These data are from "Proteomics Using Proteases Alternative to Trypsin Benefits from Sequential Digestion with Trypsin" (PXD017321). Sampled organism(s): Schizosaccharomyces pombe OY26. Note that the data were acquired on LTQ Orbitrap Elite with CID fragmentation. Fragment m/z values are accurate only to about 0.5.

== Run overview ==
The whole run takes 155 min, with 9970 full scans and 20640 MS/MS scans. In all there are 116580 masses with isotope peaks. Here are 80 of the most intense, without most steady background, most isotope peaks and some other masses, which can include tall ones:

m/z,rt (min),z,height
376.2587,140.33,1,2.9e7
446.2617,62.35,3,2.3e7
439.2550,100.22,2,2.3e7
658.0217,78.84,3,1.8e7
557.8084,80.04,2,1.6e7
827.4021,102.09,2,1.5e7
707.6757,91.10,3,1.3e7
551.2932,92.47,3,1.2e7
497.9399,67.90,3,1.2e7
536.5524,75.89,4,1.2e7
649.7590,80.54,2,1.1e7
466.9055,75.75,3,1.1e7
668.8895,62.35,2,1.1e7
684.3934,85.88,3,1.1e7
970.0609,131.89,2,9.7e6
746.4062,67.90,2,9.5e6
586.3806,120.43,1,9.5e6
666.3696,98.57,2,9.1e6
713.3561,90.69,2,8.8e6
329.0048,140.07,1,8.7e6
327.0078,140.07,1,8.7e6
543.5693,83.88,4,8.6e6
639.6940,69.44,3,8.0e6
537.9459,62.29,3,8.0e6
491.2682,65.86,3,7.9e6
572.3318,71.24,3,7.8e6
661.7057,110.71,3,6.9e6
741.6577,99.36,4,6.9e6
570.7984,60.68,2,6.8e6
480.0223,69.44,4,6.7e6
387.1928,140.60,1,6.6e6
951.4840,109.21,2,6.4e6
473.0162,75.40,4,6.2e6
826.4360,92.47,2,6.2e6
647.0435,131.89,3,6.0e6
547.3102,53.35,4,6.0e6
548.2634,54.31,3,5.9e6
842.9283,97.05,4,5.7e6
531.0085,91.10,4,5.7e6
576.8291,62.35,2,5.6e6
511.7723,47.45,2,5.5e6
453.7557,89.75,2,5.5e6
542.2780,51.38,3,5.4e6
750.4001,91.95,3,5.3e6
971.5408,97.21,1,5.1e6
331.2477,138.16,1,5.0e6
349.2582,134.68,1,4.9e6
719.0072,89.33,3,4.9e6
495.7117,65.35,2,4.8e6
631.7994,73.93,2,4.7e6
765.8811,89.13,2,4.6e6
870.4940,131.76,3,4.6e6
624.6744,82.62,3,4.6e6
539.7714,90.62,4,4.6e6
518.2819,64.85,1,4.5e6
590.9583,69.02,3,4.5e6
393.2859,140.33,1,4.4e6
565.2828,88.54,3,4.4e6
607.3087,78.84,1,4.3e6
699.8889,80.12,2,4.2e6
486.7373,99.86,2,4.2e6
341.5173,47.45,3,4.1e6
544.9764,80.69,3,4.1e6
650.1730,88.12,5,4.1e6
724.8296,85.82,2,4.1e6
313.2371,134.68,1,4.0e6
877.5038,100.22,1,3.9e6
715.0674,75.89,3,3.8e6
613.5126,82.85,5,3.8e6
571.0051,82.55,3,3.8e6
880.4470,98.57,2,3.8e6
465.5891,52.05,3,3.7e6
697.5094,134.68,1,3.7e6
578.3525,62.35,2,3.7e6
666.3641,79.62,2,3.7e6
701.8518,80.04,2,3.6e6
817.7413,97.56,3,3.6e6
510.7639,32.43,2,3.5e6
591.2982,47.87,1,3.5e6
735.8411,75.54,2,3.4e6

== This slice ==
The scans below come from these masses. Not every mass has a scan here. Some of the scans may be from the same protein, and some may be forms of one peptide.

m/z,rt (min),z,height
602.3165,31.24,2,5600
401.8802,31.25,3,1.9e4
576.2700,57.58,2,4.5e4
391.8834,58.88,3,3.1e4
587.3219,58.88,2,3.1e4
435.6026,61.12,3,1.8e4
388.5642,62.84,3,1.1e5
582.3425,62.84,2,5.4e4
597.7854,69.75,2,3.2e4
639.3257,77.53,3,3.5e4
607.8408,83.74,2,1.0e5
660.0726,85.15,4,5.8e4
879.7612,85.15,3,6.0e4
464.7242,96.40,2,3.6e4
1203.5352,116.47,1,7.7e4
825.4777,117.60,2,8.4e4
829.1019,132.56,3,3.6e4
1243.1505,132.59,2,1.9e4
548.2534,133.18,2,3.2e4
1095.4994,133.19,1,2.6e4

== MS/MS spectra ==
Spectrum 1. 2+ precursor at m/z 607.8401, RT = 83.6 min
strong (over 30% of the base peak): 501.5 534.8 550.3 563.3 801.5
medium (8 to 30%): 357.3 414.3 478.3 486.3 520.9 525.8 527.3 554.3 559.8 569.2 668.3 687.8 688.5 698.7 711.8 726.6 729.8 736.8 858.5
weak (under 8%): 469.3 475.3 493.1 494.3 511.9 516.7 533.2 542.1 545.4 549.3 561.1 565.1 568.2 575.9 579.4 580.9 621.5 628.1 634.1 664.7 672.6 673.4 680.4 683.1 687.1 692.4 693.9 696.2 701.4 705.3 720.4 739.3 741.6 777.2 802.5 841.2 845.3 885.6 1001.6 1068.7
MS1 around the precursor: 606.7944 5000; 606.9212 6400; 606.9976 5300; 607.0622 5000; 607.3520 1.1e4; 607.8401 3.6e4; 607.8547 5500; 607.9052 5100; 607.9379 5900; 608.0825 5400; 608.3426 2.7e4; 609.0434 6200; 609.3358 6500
Candidate sequences:
* DTIRTTLGPLGA [99%]
Source protein: Probable T-complex protein 1 subunit eta (cct7, P87153)
Explained peaks:
357.3 y4
414.3 y5
469.3 b4-NH3
478.3 b9^2
486.3 b4
527.3 y6
534.8 b10^2
550.3 y11^2
563.3 b11^2
569.2 b5-H2O
688.5 b6
801.5 b7
802.5 b7+i
858.5 b8
885.6 y9
1068.7 b10

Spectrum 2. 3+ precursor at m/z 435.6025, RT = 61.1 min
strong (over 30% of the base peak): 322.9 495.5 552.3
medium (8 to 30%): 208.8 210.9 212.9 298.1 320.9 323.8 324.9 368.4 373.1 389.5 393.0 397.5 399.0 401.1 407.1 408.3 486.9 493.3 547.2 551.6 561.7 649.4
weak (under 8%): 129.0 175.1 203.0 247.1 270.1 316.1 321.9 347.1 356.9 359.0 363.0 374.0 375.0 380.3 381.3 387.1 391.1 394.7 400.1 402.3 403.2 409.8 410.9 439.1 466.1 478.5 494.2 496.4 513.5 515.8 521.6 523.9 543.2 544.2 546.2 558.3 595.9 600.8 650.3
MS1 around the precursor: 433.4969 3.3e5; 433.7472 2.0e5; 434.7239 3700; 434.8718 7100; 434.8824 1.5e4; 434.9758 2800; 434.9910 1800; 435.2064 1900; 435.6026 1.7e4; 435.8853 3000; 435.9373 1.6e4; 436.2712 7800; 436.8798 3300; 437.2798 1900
Candidate sequences:
* DSLLVKGVAFKK [99%]
Source protein: Probable T-complex protein 1 subunit eta (cct7, P87153)
Explained peaks:
175.1 a2
203.0 b2
298.1 b3-H2O
316.1 b3
368.4 y10^3
389.5 y7^2
407.1 b8^2
493.3 y4
495.5 y9^2
552.3 y10^2
649.4 y6
650.3 y6+i

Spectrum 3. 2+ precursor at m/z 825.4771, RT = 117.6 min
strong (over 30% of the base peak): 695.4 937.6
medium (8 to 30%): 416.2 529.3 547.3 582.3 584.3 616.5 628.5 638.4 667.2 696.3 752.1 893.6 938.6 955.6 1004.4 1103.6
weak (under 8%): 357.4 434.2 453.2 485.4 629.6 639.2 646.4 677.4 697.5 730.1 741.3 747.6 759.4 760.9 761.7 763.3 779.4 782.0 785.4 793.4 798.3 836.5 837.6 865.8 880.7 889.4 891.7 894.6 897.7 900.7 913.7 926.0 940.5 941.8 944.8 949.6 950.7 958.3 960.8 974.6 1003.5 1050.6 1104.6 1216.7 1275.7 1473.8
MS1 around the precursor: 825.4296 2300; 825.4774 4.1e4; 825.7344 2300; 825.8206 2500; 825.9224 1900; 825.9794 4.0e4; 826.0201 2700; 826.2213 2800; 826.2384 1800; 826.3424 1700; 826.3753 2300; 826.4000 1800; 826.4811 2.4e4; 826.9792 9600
Candidate sequences:
* [Acetyl]-SLGGPQIPVIVLKEGT [99%]
Source protein: Probable T-complex protein 1 subunit eta (cct7, P87153)
Explained peaks:
416.2 y4-H2O
434.2 y4
529.3 y5-H2O
547.3 y5
582.3 b6
638.4 y12-H2O^2
646.4 y6
677.4 b7-H2O
695.4 b7
696.3 b7+i
752.1 y15-H2O^2
759.4 y7
760.9 y15^2
937.6 y9-H2O
955.6 y9
1004.4 b10
1050.6 y10-H2O
1103.6 b11
1104.6 b11+i
1216.7 b12
1275.7 y12-H2O
1473.8 b14

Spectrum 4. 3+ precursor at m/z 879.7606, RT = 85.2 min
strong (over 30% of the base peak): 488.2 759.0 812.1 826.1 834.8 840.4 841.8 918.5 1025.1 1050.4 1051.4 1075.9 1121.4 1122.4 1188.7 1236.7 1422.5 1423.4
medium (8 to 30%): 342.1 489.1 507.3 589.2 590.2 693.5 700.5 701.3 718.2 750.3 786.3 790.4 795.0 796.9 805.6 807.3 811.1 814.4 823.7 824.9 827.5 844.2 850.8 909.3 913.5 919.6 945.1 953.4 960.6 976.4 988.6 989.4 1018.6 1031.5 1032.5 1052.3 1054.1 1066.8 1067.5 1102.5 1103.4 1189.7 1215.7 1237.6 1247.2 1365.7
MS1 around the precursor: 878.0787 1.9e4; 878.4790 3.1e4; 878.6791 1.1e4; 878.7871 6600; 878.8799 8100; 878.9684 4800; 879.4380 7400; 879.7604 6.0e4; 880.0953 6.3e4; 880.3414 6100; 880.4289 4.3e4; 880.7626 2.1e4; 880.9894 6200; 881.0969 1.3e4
Candidate sequences:
* DFLEREKLALGEDAGQFETPEDK [99%]
Source protein: Clathrin light chain (clc1, Q9USP6)
Explained peaks:
488.2 y4
489.1 y4+i
589.2 y5
718.2 y6
759.0 b13^2
790.4 b6
841.8 y22^3
918.5 b7
919.6 b7+i
960.6 b17^2
1025.1 b18^2
1031.5 b8
1050.4 y9
1051.4 y9+i
1075.9 b19^2
1102.5 b9
1103.4 y10-H2O
1121.4 y10
1122.4 y10+i
1188.7 b21^2
1215.7 b10
1365.7 y12
1422.5 y13
1423.4 y13+i

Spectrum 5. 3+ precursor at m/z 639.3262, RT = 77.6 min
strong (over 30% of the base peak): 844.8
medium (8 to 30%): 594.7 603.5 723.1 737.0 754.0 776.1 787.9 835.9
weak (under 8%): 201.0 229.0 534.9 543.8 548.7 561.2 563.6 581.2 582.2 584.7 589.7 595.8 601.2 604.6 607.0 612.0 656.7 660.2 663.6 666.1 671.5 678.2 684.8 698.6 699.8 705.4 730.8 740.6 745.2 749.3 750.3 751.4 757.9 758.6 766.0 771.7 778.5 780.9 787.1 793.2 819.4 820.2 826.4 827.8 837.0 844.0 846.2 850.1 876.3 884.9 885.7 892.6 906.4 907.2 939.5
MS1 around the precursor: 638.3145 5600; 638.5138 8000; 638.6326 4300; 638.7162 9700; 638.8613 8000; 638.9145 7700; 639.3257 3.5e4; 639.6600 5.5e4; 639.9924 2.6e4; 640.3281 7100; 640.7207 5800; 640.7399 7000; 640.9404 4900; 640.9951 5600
Candidate sequences:
* DLNENMIGIKKVPGGAME [99%]
Source protein: Probable T-complex protein 1 subunit eta (cct7, P87153)
Explained peaks:
229.0 b2
561.2 y6
660.2 y7
723.1 y14^2
787.9 y15^2
835.9 y16-H2O^2 or y16-NH3^2
844.8 y16^2

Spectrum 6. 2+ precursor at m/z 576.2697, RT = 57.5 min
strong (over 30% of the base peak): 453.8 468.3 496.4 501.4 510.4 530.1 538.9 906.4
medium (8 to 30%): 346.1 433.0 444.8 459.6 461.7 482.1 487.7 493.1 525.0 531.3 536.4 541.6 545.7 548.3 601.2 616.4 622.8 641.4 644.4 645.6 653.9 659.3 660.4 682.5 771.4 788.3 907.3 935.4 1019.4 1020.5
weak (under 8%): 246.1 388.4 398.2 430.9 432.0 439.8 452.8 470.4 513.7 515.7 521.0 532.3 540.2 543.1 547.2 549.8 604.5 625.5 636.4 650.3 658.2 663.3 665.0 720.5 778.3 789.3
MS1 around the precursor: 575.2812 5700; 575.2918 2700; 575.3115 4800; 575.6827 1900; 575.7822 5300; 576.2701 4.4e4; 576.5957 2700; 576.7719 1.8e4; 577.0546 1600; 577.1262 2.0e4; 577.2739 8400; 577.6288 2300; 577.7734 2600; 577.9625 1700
Candidate sequences:
* DTFEERQIGG [99%]
Source protein: Probable T-complex protein 1 subunit eta (cct7, P87153)
Explained peaks:
246.1 y3
346.1 b3-H2O
453.8 b7^2
468.3 y8^2
493.1 b4
510.4 b8^2
530.1 y5
538.9 b9^2
659.3 y6
660.4 y6+i
778.3 b6
788.3 y7
789.3 y7+i
906.4 b7
907.3 b7+i
935.4 y8
1019.4 b8
1020.5 b8+i

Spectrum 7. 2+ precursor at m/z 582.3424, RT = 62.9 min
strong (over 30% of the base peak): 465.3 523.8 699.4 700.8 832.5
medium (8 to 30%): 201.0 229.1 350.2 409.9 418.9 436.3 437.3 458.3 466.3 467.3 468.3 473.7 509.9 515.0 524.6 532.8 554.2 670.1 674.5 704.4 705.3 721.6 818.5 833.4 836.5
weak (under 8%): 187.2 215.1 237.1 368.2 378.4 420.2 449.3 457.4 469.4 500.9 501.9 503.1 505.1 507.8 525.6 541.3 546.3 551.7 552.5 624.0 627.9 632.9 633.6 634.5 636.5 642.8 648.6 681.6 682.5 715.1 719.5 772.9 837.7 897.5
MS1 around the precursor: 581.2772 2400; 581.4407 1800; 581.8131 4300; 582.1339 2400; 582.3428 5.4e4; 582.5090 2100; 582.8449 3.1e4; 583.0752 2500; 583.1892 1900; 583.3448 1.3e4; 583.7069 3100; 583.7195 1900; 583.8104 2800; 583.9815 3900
Candidate sequences:
* DIVHPAAKTLV [99%]
Source protein: Probable T-complex protein 1 subunit eta (cct7, P87153)
Explained peaks:
201.0 a2
229.1 b2
350.2 y7^2
409.9 y8-H2O^2
418.9 y8^2
437.3 a4
465.3 b4
466.3 b4+i
468.3 y9^2
523.8 b10^2
699.4 y7
704.4 b7
705.3 b7+i
818.5 y8-H2O
832.5 b8
833.4 b8+i
836.5 y8
837.7 y8+i

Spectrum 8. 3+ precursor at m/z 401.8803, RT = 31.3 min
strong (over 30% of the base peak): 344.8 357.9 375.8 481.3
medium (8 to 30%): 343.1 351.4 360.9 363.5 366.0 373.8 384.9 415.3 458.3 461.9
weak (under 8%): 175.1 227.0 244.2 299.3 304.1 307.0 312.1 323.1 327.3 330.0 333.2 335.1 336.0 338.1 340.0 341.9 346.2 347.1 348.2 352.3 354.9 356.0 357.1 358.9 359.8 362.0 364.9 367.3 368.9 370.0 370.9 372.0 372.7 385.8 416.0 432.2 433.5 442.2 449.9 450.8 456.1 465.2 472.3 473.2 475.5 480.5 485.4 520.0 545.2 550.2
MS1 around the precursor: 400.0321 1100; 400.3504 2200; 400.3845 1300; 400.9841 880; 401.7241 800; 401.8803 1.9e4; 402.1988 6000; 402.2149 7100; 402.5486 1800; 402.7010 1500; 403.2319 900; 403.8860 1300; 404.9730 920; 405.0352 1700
Candidate sequences:
* DQMKRIQER [99%]
Source protein: Clathrin light chain (clc1, Q9USP6)
Explained peaks:
175.1 y1
244.2 b2
304.1 y2
351.4 y5^2
363.5 y8^3
415.3 y6^2 or y3-NH3
432.2 y3
481.3 y7^2

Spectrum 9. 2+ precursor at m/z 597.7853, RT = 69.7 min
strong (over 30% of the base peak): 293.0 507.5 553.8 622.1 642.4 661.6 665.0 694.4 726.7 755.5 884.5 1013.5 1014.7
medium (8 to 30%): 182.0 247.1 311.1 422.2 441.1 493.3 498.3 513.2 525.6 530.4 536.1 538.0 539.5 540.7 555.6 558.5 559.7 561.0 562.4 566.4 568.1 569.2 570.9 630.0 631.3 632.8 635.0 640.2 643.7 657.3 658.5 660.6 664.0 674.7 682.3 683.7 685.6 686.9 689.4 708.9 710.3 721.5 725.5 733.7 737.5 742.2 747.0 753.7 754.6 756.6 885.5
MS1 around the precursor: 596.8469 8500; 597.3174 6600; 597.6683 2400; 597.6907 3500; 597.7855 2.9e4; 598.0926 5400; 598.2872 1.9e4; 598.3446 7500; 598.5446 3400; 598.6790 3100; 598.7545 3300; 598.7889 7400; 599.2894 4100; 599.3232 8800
Candidate sequences:
* DAARVELEEY [99%]
Source protein: Phospholipid-transporting ATPase dnf2 (dnf2, Q09891)
Explained peaks:
182.0 y1
311.1 y2
422.2 y3-H2O
507.5 b9^2
513.2 b5
642.4 b6
682.3 y5
755.5 b7
756.6 b7+i
884.5 b8
885.5 b8+i
1013.5 b9
1014.7 b9+i

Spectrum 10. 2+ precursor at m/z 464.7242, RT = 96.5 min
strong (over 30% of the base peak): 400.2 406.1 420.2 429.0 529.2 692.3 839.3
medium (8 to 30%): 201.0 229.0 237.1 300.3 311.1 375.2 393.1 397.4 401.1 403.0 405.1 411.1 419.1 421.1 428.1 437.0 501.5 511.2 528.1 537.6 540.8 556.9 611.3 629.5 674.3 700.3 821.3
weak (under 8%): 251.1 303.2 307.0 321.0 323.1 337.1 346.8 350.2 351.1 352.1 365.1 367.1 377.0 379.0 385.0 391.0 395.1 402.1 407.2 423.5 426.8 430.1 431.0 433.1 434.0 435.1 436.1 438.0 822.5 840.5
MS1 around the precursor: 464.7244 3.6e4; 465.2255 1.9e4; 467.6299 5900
Candidate sequences:
* DLATQYFA [99%]
Source protein: Probable T-complex protein 1 subunit eta (cct7, P87153)
Explained peaks:
201.0 a2
229.0 b2
237.1 y2
400.2 y3
511.2 b5-H2O or y4-NH3
528.1 y4
529.2 b5
611.3 y5-H2O
674.3 b6-H2O
692.3 b6
700.3 y6
821.3 b7-H2O
839.3 b7

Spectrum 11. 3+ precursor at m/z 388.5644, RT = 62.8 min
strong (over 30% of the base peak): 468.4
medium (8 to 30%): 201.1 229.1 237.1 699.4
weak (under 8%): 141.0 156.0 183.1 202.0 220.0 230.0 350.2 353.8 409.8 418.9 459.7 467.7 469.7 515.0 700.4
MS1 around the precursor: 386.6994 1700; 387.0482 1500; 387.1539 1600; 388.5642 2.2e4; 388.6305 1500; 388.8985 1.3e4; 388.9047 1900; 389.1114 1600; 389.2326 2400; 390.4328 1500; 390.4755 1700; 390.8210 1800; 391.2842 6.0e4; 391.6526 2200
Same neutral mass as scan 7, at another charge and at about the same time. The peaks in common include that scan's b2, y7, y8^2 and y9^2.
Candidate sequences:
* DIVHPAAKTLV [90%]
Source protein: Probable T-complex protein 1 subunit eta (cct7, P87153)
Explained peaks:
201.1 a2
229.1 b2
418.9 y8^2
468.4 y9^2
699.4 y7
700.4 y7+i

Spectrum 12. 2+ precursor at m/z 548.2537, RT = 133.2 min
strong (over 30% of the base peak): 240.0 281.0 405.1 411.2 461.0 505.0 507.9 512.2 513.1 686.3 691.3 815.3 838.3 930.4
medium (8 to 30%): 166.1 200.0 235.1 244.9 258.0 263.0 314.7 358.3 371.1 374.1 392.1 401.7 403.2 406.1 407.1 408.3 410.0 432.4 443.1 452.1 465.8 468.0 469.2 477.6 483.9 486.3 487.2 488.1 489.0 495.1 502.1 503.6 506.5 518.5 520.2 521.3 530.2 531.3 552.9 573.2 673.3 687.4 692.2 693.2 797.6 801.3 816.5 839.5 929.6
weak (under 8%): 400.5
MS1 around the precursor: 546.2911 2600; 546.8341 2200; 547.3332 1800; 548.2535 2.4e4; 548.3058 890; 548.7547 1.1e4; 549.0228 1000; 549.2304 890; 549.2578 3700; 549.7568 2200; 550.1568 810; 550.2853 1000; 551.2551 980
Candidate sequences:
* [Acetyl]-SQFPALEDF [99%]
Source protein: Clathrin light chain (clc1, Q9USP6)
Explained peaks:
166.1 y1
240.0 b2-H2O
258.0 b2
263.0 y2-H2O
281.0 y2
392.1 y3-H2O
405.1 b3
406.1 b3+i
410.0 y3
502.1 b4
573.2 b5
673.3 y6-H2O
686.3 b6
687.4 b6+i
691.3 y6
692.2 y6+i
815.3 b7
816.5 b7+i
838.3 y7
839.5 y7+i
930.4 b8

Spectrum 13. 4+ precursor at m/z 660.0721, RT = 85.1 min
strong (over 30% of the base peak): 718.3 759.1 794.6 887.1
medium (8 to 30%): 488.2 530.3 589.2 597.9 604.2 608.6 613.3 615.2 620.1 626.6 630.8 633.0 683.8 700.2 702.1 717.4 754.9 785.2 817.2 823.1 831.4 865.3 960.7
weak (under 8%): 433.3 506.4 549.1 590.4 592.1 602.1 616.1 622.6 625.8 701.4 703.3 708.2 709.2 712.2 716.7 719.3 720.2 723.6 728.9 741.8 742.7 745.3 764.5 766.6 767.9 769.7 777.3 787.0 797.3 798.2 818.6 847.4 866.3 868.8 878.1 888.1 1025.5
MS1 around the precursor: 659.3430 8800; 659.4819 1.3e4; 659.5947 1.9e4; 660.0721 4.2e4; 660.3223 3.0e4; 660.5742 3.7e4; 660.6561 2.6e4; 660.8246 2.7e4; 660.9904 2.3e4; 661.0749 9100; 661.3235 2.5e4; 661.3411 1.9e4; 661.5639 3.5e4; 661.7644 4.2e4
The same neutral mass as scan 4, at another charge and at about the same time. Shared peaks include that scan's b13^2, b17^2, y4, y5 and y6.
Candidate sequences:
* DFLEREKLALGEDAGQFETPEDK [99%]
Source protein: Clathrin light chain (clc1, Q9USP6)
Explained peaks:
488.2 y4
589.2 y5
590.4 y5+i
608.6 b10^2
700.2 y6-H2O
718.3 y6
719.3 y6+i
754.9 y20^3
759.1 b13^2
794.6 b14^2
823.1 b15^2
865.3 y7
866.3 y7+i
887.1 b16^2
960.7 b17^2

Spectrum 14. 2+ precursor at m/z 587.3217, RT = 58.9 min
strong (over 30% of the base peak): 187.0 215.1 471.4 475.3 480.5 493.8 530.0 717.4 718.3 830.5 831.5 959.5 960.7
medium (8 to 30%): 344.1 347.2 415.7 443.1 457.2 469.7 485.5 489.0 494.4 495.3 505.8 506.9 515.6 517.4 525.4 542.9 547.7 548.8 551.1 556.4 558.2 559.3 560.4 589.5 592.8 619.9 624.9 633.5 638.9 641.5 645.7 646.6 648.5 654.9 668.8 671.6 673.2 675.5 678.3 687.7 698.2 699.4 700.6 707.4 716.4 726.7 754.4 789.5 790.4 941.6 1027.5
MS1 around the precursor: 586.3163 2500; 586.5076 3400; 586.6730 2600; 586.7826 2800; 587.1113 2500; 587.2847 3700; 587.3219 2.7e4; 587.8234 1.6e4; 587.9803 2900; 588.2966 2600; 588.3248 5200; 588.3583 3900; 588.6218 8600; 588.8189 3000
Candidate sequences:
* DVELELKAEK [99%]
Source protein: Probable T-complex protein 1 subunit eta (cct7, P87153)
Explained peaks:
187.0 a2
215.1 b2
344.1 b3
347.2 y3
415.7 y7^2
457.2 b4
475.3 y4
480.5 y8^2
530.0 y9^2
699.4 b6 or y6-H2O
717.4 y6
718.3 y6+i
830.5 y7
831.5 y7+i
941.6 y8-H2O
959.5 y8
960.7 y8+i
1027.5 b9

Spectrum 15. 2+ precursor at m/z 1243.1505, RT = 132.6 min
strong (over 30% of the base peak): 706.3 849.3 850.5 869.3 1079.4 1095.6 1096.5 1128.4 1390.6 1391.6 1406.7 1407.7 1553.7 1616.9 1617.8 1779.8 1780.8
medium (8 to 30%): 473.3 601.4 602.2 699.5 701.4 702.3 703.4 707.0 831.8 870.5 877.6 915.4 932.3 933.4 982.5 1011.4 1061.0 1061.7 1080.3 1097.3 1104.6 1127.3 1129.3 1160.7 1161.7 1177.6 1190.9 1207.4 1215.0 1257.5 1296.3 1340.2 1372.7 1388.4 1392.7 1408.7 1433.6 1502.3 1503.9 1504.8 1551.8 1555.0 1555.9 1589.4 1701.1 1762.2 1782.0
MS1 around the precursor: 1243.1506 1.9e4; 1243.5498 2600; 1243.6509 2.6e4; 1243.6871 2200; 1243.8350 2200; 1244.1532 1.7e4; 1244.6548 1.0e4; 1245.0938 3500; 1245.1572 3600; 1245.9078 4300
Candidate sequences:
* DDPKSELFFPTILLYPLVYQS [90%]
Source protein: Hsp70/Hsp90 co-chaperone cns1 (cns1, O13754)
Explained peaks:
706.3 y6
869.3 y7
870.5 y7+i
915.4 b8-NH3
932.3 b8
933.4 b8+i
982.5 y8
1079.4 b9
1080.3 b9+i
1095.6 y9
1128.4 y19^2
1372.7 b12-H2O
1390.6 b12
1406.7 y12
1407.7 y12+i
1553.7 y13
1616.9 b14
1617.8 b14+i
1779.8 b15
1780.8 b15+i

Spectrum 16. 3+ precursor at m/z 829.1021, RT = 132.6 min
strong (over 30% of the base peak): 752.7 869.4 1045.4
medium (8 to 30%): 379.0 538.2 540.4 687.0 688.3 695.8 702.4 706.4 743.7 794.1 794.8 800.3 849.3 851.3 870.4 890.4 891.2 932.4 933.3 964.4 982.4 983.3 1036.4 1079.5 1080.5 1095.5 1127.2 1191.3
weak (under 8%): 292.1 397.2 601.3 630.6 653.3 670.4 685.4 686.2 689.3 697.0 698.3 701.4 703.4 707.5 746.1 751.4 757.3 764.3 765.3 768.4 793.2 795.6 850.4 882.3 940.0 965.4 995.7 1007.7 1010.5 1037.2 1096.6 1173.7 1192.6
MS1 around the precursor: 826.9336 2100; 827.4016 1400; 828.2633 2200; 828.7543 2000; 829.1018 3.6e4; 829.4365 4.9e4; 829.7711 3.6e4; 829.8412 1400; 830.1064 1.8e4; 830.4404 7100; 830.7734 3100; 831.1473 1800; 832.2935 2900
The same neutral mass as scan 15, at another charge and at about the same time. Shared peaks include scan 15's b8, b9, y6, y7, y8 and y9.
Candidate sequences:
* DDPKSELFFPTILLYPLVYQS [90%]
Source protein: Hsp70/Hsp90 co-chaperone cns1 (cns1, O13754)
Explained peaks:
379.0 y3-H2O
397.2 y3
540.4 b9^2
687.0 b12-H2O^2
688.3 y6-H2O
695.8 b12^2
706.4 y6
707.5 y6+i
752.7 b13^2
757.3 a7
851.3 y7-H2O
869.4 y7
870.4 y7+i
890.4 b15^2
932.4 b8
933.3 b8+i
964.4 y8-H2O
965.4 y8-H2O+i
982.4 y8
983.3 y8+i
995.7 b17^2
1045.4 b18^2
1079.5 b9
1080.5 b9+i
1095.5 y9
1096.6 y9+i

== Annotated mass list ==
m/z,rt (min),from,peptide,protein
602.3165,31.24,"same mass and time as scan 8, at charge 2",DQMKRIQER,clc1
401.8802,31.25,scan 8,DQMKRIQER,clc1
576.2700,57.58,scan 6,DTFEERQIGG,cct7
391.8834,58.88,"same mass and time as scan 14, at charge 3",DVELELKAEK,cct7
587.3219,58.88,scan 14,DVELELKAEK,cct7
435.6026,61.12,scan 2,DSLLVKGVAFKK,cct7
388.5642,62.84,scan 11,DIVHPAAKTLV,cct7
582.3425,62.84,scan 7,DIVHPAAKTLV,cct7
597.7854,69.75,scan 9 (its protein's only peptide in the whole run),DAARVELEEY,dnf2 (rests on one peptide)
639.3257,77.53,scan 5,DLNENMIGIKKVPGGAME,cct7
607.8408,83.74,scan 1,DTIRTTLGPLGA,cct7
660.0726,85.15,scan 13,DFLEREKLALGEDAGQFETPEDK,clc1
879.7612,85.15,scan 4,DFLEREKLALGEDAGQFETPEDK,clc1
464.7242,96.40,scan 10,DLATQYFA,cct7
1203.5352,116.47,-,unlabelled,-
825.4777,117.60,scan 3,[Acetyl]-SLGGPQIPVIVLKEGT,cct7
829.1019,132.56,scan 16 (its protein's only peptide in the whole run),DDPKSELFFPTILLYPLVYQS,cns1 (rests on one peptide)
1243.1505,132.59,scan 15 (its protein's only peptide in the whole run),DDPKSELFFPTILLYPLVYQS,cns1 (rests on one peptide)
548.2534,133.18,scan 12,[Acetyl]-SQFPALEDF,clc1
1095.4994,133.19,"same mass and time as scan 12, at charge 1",[Acetyl]-SQFPALEDF,clc1

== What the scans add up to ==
- Scans 1, 2, 3, 5, 6, 7, 10, 11 and 14: 8 peptides of Probable T-complex protein 1 subunit eta (cct7, P87153). These scans cover residues 2-17, 38-49, 74-84, 194-223, 246-255, 302-309 and 351-360 of its 558 residues.
- Scans 4, 8, 12 and 13: 3 peptides of Clathrin light chain (clc1, Q9USP6). These scans cover residues 2-10, 27-49 and 115-123 of its 229 residues.